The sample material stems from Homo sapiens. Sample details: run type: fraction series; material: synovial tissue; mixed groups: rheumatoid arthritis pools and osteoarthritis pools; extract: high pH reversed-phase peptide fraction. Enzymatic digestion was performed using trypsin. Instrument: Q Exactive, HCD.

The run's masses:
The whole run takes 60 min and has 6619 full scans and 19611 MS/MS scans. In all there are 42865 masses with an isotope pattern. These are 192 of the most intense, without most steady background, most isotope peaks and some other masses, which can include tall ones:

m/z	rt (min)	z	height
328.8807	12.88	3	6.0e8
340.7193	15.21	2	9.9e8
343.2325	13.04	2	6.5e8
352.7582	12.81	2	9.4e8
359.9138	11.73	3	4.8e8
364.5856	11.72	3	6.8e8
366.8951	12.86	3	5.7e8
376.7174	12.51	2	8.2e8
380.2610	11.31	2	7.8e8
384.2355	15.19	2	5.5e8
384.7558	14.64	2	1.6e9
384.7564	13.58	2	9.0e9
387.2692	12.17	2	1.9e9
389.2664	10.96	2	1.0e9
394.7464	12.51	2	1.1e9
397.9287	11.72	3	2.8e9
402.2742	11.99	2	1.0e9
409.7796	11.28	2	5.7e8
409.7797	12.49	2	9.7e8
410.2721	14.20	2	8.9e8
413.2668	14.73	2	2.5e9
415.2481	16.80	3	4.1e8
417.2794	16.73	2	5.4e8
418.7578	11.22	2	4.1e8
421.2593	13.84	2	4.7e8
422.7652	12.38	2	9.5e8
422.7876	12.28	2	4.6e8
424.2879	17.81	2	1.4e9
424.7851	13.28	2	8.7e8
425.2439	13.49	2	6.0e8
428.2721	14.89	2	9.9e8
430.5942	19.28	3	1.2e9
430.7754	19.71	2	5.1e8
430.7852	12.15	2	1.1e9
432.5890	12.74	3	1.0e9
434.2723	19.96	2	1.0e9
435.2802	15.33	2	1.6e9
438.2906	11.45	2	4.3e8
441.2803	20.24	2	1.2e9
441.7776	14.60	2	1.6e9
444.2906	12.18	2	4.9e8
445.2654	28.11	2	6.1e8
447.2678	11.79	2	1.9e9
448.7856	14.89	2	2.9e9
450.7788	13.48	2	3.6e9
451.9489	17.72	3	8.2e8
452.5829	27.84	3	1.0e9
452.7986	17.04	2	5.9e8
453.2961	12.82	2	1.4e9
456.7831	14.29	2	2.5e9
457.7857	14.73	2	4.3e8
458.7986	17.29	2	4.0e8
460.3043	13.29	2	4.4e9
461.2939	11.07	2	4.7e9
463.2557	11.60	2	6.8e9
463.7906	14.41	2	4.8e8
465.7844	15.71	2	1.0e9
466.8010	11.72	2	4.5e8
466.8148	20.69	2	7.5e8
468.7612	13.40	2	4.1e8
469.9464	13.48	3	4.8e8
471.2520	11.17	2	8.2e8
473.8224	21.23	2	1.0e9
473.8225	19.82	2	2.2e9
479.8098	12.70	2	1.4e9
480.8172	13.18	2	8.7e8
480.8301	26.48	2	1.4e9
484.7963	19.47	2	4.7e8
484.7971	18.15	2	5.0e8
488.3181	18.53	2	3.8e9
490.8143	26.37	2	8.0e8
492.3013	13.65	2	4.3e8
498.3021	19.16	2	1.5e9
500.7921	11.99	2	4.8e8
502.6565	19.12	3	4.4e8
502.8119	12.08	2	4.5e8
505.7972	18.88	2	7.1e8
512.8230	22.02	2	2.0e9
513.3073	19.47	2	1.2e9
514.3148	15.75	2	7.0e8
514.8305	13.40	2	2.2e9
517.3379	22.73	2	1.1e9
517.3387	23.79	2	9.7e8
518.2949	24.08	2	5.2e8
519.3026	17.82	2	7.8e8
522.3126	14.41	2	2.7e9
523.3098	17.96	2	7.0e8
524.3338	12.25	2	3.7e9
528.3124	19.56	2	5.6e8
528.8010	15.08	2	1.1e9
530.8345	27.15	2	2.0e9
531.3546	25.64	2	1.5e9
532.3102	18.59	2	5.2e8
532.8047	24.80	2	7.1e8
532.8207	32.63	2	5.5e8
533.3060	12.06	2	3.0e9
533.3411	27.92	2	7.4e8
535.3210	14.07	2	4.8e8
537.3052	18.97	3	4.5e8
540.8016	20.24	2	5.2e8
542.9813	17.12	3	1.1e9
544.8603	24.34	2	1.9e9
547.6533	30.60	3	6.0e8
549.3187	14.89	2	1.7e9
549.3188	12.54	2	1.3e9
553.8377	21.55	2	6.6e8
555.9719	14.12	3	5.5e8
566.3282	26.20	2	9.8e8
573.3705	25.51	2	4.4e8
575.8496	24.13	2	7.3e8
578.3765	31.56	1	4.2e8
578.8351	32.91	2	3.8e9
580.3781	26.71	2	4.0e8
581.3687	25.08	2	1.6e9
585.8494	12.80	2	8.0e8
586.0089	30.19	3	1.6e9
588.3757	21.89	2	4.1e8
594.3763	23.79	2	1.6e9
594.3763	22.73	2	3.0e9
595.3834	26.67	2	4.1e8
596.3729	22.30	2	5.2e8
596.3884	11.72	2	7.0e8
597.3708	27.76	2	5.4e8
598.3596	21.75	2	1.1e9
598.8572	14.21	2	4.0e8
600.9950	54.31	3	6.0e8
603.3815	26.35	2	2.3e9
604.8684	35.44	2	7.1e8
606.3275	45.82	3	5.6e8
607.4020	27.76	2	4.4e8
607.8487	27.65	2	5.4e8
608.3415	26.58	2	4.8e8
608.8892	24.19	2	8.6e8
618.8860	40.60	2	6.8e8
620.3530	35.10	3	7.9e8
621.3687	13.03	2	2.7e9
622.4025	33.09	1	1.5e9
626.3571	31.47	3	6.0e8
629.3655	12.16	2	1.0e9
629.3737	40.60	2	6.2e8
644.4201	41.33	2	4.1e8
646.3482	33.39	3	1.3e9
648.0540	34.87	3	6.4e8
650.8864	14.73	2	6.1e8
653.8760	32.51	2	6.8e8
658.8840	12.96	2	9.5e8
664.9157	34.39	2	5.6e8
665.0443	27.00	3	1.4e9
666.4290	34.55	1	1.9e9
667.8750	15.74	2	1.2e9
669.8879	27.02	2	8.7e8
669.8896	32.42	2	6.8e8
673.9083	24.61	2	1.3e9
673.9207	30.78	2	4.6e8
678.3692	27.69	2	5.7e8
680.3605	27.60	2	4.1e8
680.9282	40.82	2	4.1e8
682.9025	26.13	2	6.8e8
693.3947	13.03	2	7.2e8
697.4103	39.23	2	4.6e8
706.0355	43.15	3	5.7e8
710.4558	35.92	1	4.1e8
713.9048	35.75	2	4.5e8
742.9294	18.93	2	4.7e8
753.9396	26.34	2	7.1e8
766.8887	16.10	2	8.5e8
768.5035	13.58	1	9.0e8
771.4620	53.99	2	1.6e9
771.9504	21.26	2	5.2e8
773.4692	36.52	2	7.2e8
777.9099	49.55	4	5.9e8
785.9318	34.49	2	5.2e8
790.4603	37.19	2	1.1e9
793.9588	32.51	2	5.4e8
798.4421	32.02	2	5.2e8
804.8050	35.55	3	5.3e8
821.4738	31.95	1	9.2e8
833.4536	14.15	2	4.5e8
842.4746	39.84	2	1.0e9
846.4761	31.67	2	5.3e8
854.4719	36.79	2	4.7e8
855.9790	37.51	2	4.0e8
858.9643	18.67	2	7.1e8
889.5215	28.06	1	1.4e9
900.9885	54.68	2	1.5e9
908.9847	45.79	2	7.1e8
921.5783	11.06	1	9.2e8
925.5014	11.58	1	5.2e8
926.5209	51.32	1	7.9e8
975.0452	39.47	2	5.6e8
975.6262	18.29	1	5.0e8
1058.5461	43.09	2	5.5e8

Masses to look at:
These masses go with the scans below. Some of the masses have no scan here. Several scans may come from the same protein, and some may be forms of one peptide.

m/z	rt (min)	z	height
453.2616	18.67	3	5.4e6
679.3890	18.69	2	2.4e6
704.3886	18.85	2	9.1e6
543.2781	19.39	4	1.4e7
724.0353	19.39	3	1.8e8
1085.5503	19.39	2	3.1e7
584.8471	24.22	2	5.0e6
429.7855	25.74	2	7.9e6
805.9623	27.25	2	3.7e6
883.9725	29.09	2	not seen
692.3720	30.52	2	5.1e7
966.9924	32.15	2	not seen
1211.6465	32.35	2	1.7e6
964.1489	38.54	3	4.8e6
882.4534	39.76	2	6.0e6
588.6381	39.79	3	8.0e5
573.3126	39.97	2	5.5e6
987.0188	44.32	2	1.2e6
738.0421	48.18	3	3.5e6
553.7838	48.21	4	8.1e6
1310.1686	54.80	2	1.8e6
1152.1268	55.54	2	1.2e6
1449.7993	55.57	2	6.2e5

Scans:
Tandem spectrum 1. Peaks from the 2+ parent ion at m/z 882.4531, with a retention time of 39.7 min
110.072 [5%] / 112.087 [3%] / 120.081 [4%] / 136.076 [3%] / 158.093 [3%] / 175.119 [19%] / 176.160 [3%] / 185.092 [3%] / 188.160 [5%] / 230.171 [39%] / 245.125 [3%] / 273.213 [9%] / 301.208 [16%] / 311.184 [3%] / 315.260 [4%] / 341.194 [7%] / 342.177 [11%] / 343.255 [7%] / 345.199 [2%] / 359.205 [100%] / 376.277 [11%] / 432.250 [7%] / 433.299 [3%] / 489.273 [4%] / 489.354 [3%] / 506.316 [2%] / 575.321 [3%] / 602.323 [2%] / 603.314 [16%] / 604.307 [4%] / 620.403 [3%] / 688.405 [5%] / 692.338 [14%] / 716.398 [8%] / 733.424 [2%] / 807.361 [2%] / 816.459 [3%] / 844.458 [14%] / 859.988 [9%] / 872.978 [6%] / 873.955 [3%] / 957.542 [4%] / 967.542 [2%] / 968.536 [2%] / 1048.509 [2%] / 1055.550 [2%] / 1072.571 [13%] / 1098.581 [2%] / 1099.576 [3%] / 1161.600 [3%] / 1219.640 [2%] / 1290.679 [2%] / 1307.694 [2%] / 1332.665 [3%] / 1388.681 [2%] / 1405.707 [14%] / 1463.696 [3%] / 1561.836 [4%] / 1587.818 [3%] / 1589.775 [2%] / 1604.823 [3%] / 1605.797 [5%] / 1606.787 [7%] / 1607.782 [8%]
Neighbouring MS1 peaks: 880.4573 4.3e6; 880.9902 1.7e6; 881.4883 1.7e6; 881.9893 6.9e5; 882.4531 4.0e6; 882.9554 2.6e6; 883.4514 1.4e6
Best candidate: [TMT6plex]-AMGNLQIDFADPSR
How sure: 0.99
Protein: Guanine nucleotide-binding protein G(i) subunit alpha-2 (GNAI2, P04899)
Peaks accounted for: 112.087 immonium R-NH3; 120.081 immonium F; 158.093 y1-NH3+; 175.119 y1+; 185.092 PS internal; 230.171 intact tag; 245.125 y2-NH3+; 273.213 a1+; 301.208 b1+; 341.194 y3-H2O+; 342.177 y3-NH3+; 359.205 y3+; 432.250 b2+; 489.273 b3+; 575.321 a4+; 603.314 b4+; 688.405 a5+; 692.338 y6+; 716.398 b5+; 807.361 y7+; 816.459 a6+; 844.458 b6+; 957.542 b7+; 1048.509 y9+; 1055.550 b8-NH3+; 1072.571 b8+; 1161.600 y10+; 1219.640 b9+; 1290.679 b10+; 1332.665 y12+; 1388.681 b11-NH3+; 1405.707 b11+; 1463.696 y13+; 1589.775 b13+

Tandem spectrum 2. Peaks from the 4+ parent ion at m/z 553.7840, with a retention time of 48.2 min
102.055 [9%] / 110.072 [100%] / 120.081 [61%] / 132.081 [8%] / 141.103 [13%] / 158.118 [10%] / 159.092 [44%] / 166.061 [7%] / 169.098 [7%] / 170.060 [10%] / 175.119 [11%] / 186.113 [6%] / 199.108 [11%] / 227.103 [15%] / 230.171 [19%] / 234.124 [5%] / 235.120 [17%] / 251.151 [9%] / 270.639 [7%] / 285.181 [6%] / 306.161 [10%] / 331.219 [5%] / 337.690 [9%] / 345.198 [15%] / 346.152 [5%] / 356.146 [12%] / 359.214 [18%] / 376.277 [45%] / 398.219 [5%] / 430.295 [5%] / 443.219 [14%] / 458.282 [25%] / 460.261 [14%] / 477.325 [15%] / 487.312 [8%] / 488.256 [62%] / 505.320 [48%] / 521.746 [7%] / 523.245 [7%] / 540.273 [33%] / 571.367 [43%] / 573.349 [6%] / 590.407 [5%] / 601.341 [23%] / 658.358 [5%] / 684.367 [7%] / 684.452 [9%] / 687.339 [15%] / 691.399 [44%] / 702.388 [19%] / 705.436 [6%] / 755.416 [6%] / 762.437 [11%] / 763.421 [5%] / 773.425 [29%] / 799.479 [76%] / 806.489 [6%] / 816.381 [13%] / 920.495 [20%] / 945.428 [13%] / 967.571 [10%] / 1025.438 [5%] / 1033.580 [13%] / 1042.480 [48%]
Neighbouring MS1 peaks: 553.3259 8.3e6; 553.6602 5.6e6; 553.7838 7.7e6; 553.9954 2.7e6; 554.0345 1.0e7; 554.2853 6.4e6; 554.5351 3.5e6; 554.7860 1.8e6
Best candidate: [TMT6plex]-EELTAFLHPEEFPHMR
How sure: 0.99
Protein: Reticulocalbin-3 (RCN3, Q96D15)
Peaks accounted for: 102.055 immonium E; 110.072 immonium H; 120.081 immonium F; 175.119 y1+; 199.108 PE-CO internal; 227.103 PE internal; 230.171 intact tag; 235.120 HP internal; 251.151 LH internal; 270.639 y4++; 306.161 y2+; 331.219 a1+; 356.146 PEE internal; 359.214 b1+; 398.219 FLH internal; 443.219 y3+; 460.261 a2+; 488.256 b2+; 521.746 y8++; 523.245 y4-NH3+; 540.273 y4+; 573.349 a3+; 601.341 b3+; 687.339 y5+; 702.388 b4+; 755.416 b5-H2O+; 773.425 b5+; 816.381 y6+; 920.495 b6+; 945.428 y7+; 1033.580 b7+; 1042.480 y8+

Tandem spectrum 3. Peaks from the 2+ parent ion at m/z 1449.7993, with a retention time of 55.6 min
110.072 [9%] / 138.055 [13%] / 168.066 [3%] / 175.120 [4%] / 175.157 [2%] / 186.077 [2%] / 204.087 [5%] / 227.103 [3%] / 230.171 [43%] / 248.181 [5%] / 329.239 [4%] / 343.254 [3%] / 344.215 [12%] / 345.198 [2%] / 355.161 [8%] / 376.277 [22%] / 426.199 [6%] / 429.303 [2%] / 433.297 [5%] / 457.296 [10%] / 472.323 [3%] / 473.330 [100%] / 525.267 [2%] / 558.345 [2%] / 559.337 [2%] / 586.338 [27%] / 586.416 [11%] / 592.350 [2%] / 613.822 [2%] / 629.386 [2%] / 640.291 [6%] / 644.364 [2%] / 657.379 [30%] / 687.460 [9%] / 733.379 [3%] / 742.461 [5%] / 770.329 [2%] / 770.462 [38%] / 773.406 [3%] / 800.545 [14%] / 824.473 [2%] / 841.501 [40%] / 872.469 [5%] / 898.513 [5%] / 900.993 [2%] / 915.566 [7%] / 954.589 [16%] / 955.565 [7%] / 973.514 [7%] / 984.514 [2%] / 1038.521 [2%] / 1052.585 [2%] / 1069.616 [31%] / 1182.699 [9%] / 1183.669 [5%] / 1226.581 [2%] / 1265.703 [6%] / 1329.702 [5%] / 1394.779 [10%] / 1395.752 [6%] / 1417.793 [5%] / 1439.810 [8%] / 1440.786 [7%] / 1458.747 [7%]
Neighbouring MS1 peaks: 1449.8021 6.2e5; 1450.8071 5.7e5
Best candidate: [TMT6plex]-NLEALALDLM[Oxidation]EPEQAVDLTLPK[TMT6plex] via the M+1 peak
How sure: 0.90
Competing matches: [TMT6plex]-NLEALALDLM[Oxidation]EPEQ[Deamidated]AVDLTLPK[TMT6plex], probability 0.10
A deamidated peptide is hard to tell from a heavier isotope of the unmodified one.
Protein: X-ray repair cross-complementing protein 6 (XRCC6, P12956)
Peaks accounted for (top candidate): 227.103 EP internal; 230.171 intact tag; 344.215 b1+; 355.161 PEQ internal; 376.277 y1+; 426.199 PEQA internal; 429.303 a2+; 457.296 b2+; 473.330 y2+; 525.267 PEQAV internal; 558.345 a3+; 586.338 b3+; 586.416 y3+; 629.386 a4+; 640.291 PEQAVD internal; 657.379 b4+; 687.460 y4+; 770.462 b5+; 800.545 y5+; 824.473 b6-NH3+; 841.501 b6+; 915.566 y6+; 954.589 b7+; 1052.585 b8-NH3+; 1069.616 b8+; 1182.699 b9+; 1329.702 b10+; 1394.779 b11-CH4SO+; 1439.810 y11+; 1440.786 precursor-NH3++; 1458.747 b11+

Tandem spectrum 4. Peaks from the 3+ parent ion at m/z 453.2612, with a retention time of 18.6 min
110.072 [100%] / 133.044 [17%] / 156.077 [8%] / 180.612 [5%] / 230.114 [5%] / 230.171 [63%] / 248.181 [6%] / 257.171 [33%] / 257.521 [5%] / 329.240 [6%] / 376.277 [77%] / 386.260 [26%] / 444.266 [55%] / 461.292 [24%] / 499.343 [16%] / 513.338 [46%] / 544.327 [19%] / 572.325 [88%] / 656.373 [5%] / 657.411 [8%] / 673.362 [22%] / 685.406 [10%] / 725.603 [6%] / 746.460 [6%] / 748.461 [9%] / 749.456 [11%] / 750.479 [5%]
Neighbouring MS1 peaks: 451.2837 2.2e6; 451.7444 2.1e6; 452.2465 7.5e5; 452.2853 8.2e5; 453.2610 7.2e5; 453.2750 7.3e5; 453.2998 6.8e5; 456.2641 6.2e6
Best candidate: [TMT6plex]-VDQIC[Carbamidomethyl]HK[TMT6plex]
How sure: 0.99
Protein: SUMO-activating enzyme subunit 1 (SAE1, Q9UBE0)
Peaks accounted for: 110.072 immonium H; 133.044 immonium C(cam); 230.171 intact tag; 257.171 y2++; 329.240 b1+; 376.277 y1+; 444.266 b2+; 513.338 y2+; 544.327 a3+; 572.325 b3+; 657.411 a4+; 673.362 y3+; 685.406 b4+

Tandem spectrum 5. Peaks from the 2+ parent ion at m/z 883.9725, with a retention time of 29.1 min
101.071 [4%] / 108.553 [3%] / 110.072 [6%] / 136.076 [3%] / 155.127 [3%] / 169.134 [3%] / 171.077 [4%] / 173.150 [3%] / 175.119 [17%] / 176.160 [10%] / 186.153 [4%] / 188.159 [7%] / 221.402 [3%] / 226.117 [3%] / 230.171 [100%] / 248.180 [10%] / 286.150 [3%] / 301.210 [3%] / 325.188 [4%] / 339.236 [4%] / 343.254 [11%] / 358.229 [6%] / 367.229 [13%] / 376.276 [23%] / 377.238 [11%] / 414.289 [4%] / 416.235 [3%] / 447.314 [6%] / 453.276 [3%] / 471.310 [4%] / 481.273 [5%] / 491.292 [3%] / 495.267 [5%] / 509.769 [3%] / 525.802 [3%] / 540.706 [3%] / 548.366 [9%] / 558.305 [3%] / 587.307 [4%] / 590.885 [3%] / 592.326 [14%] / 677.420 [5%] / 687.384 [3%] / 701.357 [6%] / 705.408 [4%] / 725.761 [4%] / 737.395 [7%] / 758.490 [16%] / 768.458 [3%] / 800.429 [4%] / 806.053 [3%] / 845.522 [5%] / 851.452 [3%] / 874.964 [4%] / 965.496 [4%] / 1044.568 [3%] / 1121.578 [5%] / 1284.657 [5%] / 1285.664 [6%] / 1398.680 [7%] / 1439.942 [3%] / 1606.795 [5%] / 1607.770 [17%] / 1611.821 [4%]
Best candidate: [TMT6plex]-HNYGVVESFTVQR via the M+2 peak
How sure: 0.99
Protein: HLA class II histocompatibility antigen, DRB1 beta chain (HLA-DRB1, P01911)
Peaks accounted for: 101.071 immonium Q; 110.072 immonium H; 136.076 immonium Y; 175.119 y1+; 230.171 intact tag; 286.150 y2-NH3+; 339.236 a1+; 367.229 b1+; 453.276 a2+; 481.273 b2+; 701.357 b4+; 737.395 y6+; 800.429 b5+; 965.496 y8+; 1284.657 y11+; 1285.664 y11+ isotope

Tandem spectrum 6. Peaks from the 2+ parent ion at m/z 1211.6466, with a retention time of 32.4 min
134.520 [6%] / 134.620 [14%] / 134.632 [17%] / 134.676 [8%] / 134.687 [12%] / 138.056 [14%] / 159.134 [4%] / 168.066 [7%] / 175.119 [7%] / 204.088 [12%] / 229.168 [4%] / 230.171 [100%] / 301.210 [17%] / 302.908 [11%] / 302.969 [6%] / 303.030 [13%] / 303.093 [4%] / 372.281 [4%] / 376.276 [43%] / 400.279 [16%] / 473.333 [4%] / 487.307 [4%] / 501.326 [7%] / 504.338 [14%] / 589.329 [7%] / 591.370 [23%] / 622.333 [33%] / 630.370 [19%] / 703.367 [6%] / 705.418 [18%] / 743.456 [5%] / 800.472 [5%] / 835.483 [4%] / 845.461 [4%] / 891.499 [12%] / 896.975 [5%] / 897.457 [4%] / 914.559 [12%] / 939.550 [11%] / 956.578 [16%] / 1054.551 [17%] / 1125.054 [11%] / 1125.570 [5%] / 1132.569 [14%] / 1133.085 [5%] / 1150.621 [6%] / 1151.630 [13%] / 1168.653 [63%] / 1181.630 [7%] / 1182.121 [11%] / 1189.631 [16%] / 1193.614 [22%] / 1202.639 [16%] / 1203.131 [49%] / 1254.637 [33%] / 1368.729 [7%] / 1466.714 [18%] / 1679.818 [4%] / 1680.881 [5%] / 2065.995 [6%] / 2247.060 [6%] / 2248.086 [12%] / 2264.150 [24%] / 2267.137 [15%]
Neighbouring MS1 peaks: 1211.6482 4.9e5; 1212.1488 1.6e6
Best candidate: [TMT6plex]-AVTELGRPDAEYWNSQK[TMT6plex]
How sure: 0.99
Protein: HLA class II histocompatibility antigen, DRB1 beta chain (HLA-DRB1, P01911) (or a close relative)
Peaks accounted for: 230.171 intact tag; 301.210 b1+; 372.281 a2+; 376.276 y1+; 400.279 b2+; 473.333 a3+; 487.307 y2-NH3+; 501.326 b3+; 504.338 y2+; 591.370 y3+; 630.370 b4+; 705.418 y4+; 743.456 b5+; 800.472 b6+; 891.499 y5+; 896.975 y13++; 939.550 b7-NH3+; 956.578 b7+; 1054.551 y6+; 1150.621 b9-H2O+; 1151.630 b9-NH3+; 1168.653 b9+; 1202.639 precursor-H2O++; 1203.131 precursor-NH3++; 1254.637 y8+; 1368.729 b11+; 1466.714 y10+; 1679.818 y12+

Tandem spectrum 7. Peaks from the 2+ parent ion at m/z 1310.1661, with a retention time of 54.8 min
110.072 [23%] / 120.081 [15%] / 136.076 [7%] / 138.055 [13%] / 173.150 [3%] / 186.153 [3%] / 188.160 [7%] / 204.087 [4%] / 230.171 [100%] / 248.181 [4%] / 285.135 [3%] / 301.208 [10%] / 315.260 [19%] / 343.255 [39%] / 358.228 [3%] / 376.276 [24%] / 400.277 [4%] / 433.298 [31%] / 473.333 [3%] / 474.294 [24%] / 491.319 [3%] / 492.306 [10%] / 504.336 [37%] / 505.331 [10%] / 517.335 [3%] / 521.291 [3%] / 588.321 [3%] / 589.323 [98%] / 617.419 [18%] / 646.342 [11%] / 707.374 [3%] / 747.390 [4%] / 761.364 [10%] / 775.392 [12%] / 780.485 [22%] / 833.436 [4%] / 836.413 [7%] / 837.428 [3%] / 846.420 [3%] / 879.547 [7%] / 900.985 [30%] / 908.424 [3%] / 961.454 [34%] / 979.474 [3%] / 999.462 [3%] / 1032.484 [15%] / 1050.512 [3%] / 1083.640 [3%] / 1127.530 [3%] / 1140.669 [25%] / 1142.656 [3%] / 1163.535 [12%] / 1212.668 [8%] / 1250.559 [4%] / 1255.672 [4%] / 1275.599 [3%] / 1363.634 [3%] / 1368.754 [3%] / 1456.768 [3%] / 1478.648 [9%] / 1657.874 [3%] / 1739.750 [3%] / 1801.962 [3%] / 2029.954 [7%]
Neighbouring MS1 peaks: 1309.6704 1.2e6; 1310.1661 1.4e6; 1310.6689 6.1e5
Best candidate: no confident match

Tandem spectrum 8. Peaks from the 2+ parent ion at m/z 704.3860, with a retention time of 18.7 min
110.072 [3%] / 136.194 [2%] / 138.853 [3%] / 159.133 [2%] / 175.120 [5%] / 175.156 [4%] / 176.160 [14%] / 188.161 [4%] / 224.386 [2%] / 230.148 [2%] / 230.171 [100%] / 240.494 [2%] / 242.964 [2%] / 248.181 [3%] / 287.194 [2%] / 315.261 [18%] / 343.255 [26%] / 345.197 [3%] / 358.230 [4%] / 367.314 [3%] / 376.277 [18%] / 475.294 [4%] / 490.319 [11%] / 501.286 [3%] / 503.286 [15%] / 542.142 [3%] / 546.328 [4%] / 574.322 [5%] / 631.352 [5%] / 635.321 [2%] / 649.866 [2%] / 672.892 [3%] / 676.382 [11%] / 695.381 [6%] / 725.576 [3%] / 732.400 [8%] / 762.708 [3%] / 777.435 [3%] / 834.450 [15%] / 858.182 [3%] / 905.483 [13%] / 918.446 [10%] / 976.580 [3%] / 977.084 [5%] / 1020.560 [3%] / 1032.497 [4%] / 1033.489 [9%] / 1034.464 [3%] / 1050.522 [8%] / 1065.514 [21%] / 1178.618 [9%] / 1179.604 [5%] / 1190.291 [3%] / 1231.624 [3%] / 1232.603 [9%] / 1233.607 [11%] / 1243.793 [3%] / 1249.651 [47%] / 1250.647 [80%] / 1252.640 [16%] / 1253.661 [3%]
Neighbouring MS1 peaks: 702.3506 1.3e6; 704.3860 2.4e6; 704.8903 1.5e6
Best candidate: [TMT6plex]-LC[Carbamidomethyl]AGTGENK[TMT6plex]
How sure: 0.99
Protein: Lactotransferrin (LTF, P02788)
Peaks accounted for: 230.171 intact tag; 315.261 a1+; 343.255 b1+; 376.277 y1+; 475.294 a2+; 490.319 y2+; 503.286 b2+; 546.328 a3+; 574.322 b3+; 631.352 b4+; 676.382 y4+; 695.381 precursor-H2O++; 732.400 b5+; 777.435 y5+; 834.450 y6+; 905.483 y7+; 918.446 b7+; 1032.497 b8+; 1065.514 y8+

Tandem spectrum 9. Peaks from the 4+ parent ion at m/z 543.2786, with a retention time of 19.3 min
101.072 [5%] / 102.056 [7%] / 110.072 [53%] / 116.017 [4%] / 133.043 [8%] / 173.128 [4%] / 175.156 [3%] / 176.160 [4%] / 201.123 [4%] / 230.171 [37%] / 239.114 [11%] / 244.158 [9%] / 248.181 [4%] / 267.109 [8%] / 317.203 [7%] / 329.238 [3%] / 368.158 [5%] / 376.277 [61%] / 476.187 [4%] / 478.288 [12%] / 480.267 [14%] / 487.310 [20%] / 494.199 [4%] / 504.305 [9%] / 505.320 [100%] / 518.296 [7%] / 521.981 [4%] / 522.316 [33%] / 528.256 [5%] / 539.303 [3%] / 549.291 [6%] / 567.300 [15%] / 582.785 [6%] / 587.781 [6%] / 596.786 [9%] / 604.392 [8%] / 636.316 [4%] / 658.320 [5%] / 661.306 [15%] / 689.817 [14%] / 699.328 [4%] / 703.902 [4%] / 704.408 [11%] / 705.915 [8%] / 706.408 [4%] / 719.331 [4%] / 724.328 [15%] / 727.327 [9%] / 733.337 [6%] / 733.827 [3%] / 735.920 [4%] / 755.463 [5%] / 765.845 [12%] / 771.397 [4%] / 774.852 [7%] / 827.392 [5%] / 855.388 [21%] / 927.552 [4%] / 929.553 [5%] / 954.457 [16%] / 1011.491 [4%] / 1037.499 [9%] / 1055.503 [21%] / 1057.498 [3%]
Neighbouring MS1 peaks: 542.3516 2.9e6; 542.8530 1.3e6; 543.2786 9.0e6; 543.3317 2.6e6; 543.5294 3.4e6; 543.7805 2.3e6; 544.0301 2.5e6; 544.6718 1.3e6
Best candidate: [TMT6plex]-SYSC[Carbamidomethyl]QVTHEGSTVEK[TMT6plex]
How sure: 0.99
Protein: Immunoglobulin lambda-1 light chain (P0DOX8) (or a close relative)
Peaks accounted for: 101.072 immonium Q; 102.056 immonium E; 110.072 immonium H; 133.043 immonium C(cam); 173.128 VT-CO internal; 201.123 VT internal; 230.171 intact tag; 239.114 TH internal; 244.158 y2-H2O++; 267.109 HE internal; 317.203 b1+; 368.158 THE internal; 376.277 y1+; 480.267 b2+; 487.310 y2-H2O+; 505.320 y2+; 539.303 a3+; 549.291 b3-H2O+; 567.300 b3+; 587.781 b8-H2O++; 596.786 b8++; 604.392 y3+; 661.306 b9++; 689.817 b10++; 724.328 b11-H2O++; 727.327 b4+; 733.337 b11++; 774.852 b12-H2O++; 827.392 a5+; 855.388 b5+; 954.457 b6+; 1037.499 b7-H2O+; 1055.503 b7+

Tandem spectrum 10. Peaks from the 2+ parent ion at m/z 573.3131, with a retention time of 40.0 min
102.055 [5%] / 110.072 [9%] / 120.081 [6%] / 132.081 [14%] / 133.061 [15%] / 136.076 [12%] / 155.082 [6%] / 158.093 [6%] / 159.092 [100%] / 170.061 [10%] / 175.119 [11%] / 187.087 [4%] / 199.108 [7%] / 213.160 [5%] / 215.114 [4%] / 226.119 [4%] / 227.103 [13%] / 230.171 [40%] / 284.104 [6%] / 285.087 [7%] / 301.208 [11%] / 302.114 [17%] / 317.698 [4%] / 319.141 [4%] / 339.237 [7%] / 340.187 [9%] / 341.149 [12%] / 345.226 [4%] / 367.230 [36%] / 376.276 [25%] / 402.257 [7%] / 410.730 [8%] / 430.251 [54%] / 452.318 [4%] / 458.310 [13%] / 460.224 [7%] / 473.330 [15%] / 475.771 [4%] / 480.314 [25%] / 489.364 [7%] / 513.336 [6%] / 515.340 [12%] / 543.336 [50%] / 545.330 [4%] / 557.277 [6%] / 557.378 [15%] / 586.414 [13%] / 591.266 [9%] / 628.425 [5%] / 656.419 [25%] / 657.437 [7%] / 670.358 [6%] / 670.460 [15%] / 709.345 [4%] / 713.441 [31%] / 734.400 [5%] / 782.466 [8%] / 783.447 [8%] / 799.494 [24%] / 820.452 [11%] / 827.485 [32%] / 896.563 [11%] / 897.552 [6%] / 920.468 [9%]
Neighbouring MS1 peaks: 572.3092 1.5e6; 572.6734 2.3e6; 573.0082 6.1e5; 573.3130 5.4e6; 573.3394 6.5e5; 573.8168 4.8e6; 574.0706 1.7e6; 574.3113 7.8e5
Best candidate: [TMT6plex]-AEILGNWN
How sure: 0.99
Protein: Reticulocalbin-3 (RCN3, Q96D15)
Peaks accounted for: 102.055 immonium E; 133.061 y1+; 159.092 immonium W; 230.171 intact tag; 301.208 b1+; 302.114 y2-NH3+; 319.141 y2+; 402.257 a2+; 430.251 b2+; 515.340 a3+; 543.336 b3+; 628.425 a4+; 656.419 b4+; 713.441 b5+; 799.494 a6+; 827.485 b6+

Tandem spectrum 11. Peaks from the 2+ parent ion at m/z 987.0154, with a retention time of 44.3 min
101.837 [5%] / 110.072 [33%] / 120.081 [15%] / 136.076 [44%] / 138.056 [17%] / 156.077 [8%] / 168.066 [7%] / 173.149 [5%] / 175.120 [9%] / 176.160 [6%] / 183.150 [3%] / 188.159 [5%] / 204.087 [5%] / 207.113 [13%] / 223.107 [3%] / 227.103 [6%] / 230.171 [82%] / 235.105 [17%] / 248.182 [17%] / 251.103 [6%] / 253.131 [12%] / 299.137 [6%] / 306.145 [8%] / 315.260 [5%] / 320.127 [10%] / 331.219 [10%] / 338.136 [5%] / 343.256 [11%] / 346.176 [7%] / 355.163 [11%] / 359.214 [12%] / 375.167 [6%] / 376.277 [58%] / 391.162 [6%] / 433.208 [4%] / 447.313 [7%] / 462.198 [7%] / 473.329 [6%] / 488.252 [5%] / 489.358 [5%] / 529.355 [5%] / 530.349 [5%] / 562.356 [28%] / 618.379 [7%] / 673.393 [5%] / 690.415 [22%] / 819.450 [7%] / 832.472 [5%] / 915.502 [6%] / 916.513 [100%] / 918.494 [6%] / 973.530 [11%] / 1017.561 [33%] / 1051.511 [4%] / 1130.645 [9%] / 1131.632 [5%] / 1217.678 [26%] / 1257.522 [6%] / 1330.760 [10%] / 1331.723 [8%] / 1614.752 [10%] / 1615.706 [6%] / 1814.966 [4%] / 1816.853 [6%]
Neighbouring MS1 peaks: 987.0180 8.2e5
Best candidate: YAASSYLSLTPEQWK[TMT6plex]
How sure: 0.99
Protein: Immunoglobulin lambda-1 light chain (P0DOX8) (or a close relative)
Peaks accounted for: 136.076 immonium Y; 207.113 a2+; 223.107 SY-CO internal; 227.103 PE internal; 230.171 intact tag; 235.105 b2+; 251.103 SY internal; 306.145 b3+; 320.127 SSY-H2O internal; 338.136 SSY internal; 355.163 PEQ internal; 375.167 b4-H2O+; 376.277 y1+; 462.198 b5-H2O+; 562.356 y2+; 673.393 y3-NH3+; 690.415 y3+; 819.450 y4+; 916.513 y5+; 1017.561 y6+; 1130.645 y7+; 1217.678 y8+; 1330.760 y9+

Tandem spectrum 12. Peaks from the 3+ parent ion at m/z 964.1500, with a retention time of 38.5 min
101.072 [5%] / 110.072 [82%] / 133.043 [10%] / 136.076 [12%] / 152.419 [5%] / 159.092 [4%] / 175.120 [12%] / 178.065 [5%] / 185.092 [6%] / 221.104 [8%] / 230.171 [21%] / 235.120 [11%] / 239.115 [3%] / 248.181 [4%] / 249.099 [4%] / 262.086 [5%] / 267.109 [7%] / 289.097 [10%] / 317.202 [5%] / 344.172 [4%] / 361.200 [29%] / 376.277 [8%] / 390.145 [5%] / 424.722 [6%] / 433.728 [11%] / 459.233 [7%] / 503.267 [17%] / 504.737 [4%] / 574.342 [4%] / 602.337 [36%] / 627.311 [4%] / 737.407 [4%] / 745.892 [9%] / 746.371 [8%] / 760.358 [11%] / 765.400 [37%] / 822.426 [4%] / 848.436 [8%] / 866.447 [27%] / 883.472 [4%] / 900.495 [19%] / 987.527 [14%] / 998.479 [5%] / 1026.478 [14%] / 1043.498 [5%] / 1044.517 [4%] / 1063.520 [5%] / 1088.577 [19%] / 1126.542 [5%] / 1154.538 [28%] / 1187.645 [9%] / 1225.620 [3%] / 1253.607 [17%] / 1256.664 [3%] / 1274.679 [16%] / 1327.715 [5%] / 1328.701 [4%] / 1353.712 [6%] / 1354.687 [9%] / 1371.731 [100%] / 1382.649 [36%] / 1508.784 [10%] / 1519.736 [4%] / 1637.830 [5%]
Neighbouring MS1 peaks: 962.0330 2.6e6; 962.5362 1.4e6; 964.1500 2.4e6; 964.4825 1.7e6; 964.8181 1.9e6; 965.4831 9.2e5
Best candidate: [TMT6plex]-SGEVYTC[Carbamidomethyl]QVEHPSVTSPLTVEWR
How sure: 0.99
Protein: HLA class II histocompatibility antigen, DRB1 beta chain (HLA-DRB1, P01911) (or a close relative)
Peaks accounted for: 101.072 immonium Q; 110.072 immonium H; 133.043 immonium C(cam); 136.076 immonium Y; 159.092 immonium W; 175.120 y1+; 185.092 PS internal; 230.171 intact tag; 235.120 HP internal; 239.115 EH-CO internal; 249.099 EH-H2O internal; 262.086 TC[Carbamidomethyl] internal; 267.109 EH internal; 289.097 C[Carbamidomethyl]Q internal; 317.202 b1+; 344.172 y2-NH3+; 361.200 y2+; 390.145 TC[Carbamidomethyl]Q internal; 503.267 b3+; 574.342 a4+; 602.337 b4+; 737.407 a5+; 745.892 y13-H2O++; 760.358 b11++; 765.400 b5+; 848.436 b6-H2O+; 866.447 b6+; 883.472 y7-NH3+; 900.495 y7+; 987.527 y8+; 998.479 a7+; 1026.478 b7+; 1063.520 y18++; 1088.577 y9+; 1126.542 a8+; 1154.538 b8+; 1187.645 y10+; 1253.607 b9+; 1256.664 y11-H2O+; 1274.679 y11+; 1353.712 y12-H2O+; 1371.731 y12+; 1382.649 b10+; 1508.784 y13+; 1637.830 y14+

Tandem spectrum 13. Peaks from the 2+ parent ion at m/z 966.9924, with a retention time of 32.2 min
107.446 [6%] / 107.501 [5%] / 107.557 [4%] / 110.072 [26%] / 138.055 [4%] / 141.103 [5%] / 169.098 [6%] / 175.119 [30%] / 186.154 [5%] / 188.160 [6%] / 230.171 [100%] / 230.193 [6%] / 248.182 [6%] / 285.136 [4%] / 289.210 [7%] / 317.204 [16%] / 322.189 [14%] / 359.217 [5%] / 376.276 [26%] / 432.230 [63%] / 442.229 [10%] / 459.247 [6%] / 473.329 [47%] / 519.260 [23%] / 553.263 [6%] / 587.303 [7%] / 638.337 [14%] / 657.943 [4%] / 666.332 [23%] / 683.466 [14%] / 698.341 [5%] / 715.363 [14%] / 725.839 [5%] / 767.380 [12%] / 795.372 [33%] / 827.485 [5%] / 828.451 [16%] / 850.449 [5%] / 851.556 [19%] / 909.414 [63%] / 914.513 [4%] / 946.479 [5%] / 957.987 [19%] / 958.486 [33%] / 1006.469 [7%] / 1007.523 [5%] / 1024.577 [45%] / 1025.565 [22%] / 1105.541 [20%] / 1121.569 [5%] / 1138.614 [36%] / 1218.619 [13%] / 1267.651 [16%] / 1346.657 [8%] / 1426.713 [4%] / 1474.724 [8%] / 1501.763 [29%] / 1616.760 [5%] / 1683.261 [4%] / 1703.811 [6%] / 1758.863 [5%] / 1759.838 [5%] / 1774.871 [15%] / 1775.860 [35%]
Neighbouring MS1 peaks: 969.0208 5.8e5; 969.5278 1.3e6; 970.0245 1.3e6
Best candidate: [TMT6plex]-SDSFENPVLQQHFR
How sure: 0.99
Protein: X-ray repair cross-complementing protein 6 (XRCC6, P12956)
Peaks accounted for: 110.072 immonium H; 175.119 y1+; 230.171 intact tag; 285.136 HF internal; 289.210 a1+; 317.204 b1+; 322.189 y2+; 432.230 b2+; 459.247 y3+; 519.260 b3+; 587.303 y4+; 638.337 a4+; 666.332 b4+; 698.341 y5-NH3+; 715.363 y5+; 767.380 a5+; 795.372 b5+; 828.451 y6+; 909.414 b6+; 957.987 precursor-H2O++; 958.486 precursor-NH3++; 1006.469 b7+; 1024.577 y8+; 1105.541 b8+; 1121.569 y9-NH3+; 1138.614 y9+; 1218.619 b9+; 1267.651 y10+; 1346.657 b10+; 1474.724 b11+; 1501.763 y12+; 1616.760 y13+; 1758.863 b13+

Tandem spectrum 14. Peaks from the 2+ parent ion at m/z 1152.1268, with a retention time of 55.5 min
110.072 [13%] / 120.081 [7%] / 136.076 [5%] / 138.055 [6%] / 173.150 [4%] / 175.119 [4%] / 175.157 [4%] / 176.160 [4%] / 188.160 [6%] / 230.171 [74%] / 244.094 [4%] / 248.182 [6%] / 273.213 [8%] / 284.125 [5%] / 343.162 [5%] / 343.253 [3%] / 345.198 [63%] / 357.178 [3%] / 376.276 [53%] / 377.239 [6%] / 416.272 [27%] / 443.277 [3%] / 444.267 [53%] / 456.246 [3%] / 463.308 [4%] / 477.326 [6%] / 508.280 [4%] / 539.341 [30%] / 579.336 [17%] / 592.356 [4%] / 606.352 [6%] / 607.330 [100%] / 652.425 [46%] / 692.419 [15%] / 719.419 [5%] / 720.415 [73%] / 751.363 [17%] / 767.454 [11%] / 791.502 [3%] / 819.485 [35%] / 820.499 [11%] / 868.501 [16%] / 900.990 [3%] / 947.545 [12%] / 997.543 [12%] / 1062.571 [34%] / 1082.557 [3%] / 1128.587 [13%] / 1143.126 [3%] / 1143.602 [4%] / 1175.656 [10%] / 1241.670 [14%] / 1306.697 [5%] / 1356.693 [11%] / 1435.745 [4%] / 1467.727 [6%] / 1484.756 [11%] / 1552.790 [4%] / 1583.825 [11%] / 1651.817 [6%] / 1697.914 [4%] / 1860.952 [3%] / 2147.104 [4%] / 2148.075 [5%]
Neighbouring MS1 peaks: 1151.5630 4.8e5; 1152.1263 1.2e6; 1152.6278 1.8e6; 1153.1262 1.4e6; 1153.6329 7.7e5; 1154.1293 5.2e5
Best candidate: [TMT6plex]-DVYIVQDLMETDLYK[TMT6plex]
How sure: 0.90
Protein: Mitogen-activated protein kinase 3 (MAPK3, P27361) (or a close relative)
Peaks accounted for: 136.076 immonium Y; 230.171 intact tag; 244.094 QD internal; 343.162 VQD internal; 345.198 b1+; 357.178 QDL internal; 376.276 y1+; 416.272 a2+; 444.267 b2+; 456.246 IVQD internal; 539.341 y2+; 579.336 a3+; 607.330 b3+; 652.425 y3+; 692.419 a4+; 720.415 b4+; 767.454 y4+; 819.485 b5+; 868.501 y5+; 947.545 b6+; 997.543 y6+; 1062.571 b7+; 1128.587 y7+; 1143.602 precursor-NH3++; 1175.656 b8+; 1241.670 y8+; 1306.697 b9+; 1356.693 y9+; 1435.745 b10+; 1467.727 y10-NH3+; 1484.756 y10+; 1583.825 y11+; 1651.817 b12+

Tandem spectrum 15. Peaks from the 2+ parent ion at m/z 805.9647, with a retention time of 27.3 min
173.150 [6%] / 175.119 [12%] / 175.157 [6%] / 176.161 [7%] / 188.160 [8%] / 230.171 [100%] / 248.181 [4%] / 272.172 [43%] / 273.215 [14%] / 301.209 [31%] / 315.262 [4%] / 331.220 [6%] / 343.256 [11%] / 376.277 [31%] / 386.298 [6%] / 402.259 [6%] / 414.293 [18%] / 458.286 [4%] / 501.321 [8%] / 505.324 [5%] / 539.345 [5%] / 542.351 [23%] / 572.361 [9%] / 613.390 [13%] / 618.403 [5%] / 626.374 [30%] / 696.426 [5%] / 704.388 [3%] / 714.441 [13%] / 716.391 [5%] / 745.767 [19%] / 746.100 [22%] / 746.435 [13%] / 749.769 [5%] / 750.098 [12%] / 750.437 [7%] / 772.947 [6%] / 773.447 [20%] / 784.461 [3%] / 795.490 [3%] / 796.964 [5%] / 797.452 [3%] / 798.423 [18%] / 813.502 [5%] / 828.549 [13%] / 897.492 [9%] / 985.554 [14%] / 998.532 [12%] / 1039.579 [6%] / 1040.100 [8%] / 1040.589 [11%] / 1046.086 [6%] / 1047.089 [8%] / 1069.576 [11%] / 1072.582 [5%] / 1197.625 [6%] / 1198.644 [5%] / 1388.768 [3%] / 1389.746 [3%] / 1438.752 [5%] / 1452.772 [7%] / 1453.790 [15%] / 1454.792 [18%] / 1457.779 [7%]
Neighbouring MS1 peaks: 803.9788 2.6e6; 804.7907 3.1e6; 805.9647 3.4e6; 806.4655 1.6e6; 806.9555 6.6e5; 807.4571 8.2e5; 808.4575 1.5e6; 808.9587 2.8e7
Best candidate: [TMT6plex]-ALQATVGN[Deamidated]SYK[TMT6plex]
How sure: 0.98
Protein: Lysosome-associated membrane glycoprotein 1 (LAMP1, P11279)
Peaks accounted for: 230.171 intact tag; 273.215 a1+; 301.209 b1+; 376.277 y1+; 386.298 a2+; 414.293 b2+; 539.345 y2+; 542.351 b3+; 613.390 b4+; 626.374 y3+; 696.426 b5-H2O+; 714.441 b5+; 795.490 b6-H2O+; 796.964 precursor-H2O++; 797.452 precursor-NH3++; 798.423 y5+; 813.502 b6+; 897.492 y6+; 985.554 b8+; 998.532 y7+; 1069.576 y8+; 1072.582 b9+

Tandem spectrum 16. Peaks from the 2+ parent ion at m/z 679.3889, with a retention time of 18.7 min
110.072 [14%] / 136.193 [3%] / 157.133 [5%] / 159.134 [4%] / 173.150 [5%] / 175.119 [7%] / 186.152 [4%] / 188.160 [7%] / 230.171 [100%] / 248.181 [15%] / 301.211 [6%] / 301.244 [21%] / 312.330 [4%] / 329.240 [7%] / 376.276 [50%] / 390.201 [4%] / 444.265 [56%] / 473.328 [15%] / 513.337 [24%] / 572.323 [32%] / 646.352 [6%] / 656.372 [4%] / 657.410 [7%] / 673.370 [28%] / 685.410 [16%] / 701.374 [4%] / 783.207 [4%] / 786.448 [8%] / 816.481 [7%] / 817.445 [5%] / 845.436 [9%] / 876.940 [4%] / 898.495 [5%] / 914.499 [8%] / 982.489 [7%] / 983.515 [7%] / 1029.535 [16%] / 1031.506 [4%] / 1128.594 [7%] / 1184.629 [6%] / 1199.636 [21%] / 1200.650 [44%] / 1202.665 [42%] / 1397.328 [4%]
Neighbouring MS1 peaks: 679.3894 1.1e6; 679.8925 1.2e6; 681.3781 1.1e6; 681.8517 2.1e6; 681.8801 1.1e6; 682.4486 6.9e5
Same neutral mass as scan 4, at another charge and at about the same time. Shared peaks include scan 4's b1+, b2+, b3+, b4+, y1+, y2+ and y3+.
Best candidate: [TMT6plex]-VDQIC[Carbamidomethyl]HK[TMT6plex]
How sure: 0.99
Protein: SUMO-activating enzyme subunit 1 (SAE1, Q9UBE0)
Peaks accounted for: 110.072 immonium H; 230.171 intact tag; 301.244 a1+; 329.240 b1+; 376.276 y1+; 444.265 b2+; 513.337 y2+; 572.323 b3+; 657.410 a4+; 673.370 y3+; 685.410 b4+; 786.448 y4+; 817.445 a5+; 845.436 b5+; 914.499 y5+; 982.489 b6+; 1029.535 y6+

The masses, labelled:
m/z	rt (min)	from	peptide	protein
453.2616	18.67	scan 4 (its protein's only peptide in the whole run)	[TMT6plex]-VDQIC[Carbamidomethyl]HK[TMT6plex]	SAE1 (rests on one peptide)
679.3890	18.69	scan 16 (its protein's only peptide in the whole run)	[TMT6plex]-VDQIC[Carbamidomethyl]HK[TMT6plex]	SAE1 (rests on one peptide)
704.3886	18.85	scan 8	[TMT6plex]-LC[Carbamidomethyl]AGTGENK[TMT6plex]	LTF
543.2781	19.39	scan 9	[TMT6plex]-SYSC[Carbamidomethyl]QVTHEGSTVEK[TMT6plex]	Immunoglobulin lambda-1 light chain (P0DOX8) (or a close relative)
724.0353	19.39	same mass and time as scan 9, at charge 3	[TMT6plex]-SYSC[Carbamidomethyl]QVTHEGSTVEK[TMT6plex]	Immunoglobulin lambda-1 light chain (P0DOX8) (or a close relative)
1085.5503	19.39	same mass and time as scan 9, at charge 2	[TMT6plex]-SYSC[Carbamidomethyl]QVTHEGSTVEK[TMT6plex]	Immunoglobulin lambda-1 light chain (P0DOX8) (or a close relative)
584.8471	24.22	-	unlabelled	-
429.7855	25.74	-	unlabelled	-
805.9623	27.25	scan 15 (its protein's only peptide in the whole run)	[TMT6plex]-ALQATVGN[Deamidated]SYK[TMT6plex]	LAMP1 (rests on one peptide)
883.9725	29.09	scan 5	[TMT6plex]-HNYGVVESFTVQR via the M+2 peak	HLA-DRB1
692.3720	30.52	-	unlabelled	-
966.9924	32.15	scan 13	[TMT6plex]-SDSFENPVLQQHFR	XRCC6
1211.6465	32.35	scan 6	[TMT6plex]-AVTELGRPDAEYWNSQK[TMT6plex]	HLA-DRB1 (or a close relative)
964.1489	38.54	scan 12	[TMT6plex]-SGEVYTC[Carbamidomethyl]QVEHPSVTSPLTVEWR	HLA-DRB1 (or a close relative)
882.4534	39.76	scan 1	[TMT6plex]-AMGNLQIDFADPSR	GNAI2
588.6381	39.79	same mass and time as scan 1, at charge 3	[TMT6plex]-AMGNLQIDFADPSR	GNAI2
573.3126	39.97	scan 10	[TMT6plex]-AEILGNWN	RCN3
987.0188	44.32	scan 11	YAASSYLSLTPEQWK[TMT6plex]	Immunoglobulin lambda-1 light chain (P0DOX8) (or a close relative)
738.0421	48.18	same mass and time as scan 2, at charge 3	[TMT6plex]-EELTAFLHPEEFPHMR	RCN3
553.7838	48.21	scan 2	[TMT6plex]-EELTAFLHPEEFPHMR	RCN3
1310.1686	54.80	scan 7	unlabelled	-
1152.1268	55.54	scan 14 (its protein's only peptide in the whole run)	[TMT6plex]-DVYIVQDLMETDLYK[TMT6plex]	MAPK3 (or a close relative) (rests on one peptide)
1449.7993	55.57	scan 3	[TMT6plex]-NLEALALDLM[Oxidation]EPEQAVDLTLPK[TMT6plex] via the M+1 peak	XRCC6

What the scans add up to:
- Scans 2 and 10: 2 peptides of Reticulocalbin-3 (RCN3, Q96D15). These scans cover residues 186-201 and 300-307 of its 328 residues.
- Scans 3 and 13: 2 peptides of X-ray repair cross-complementing protein 6 (XRCC6, P12956). These scans cover residues 475-510 of its 609 residues.
- Scans 5, 6 and 12: 3 peptides of HLA class II histocompatibility antigen, DRB1 beta chain (HLA-DRB1, P01911). These scans cover residues 78-94, 110-122 and 196-218 of its 266 residues. 2 of the peptides could also come from a close relative.
- Scans 9 and 11: 2 peptides of Immunoglobulin lambda-1 light chain (P0DOX8). These scans cover residues 176-190 and 194-208 of its 216 residues. Each could also come from a close relative.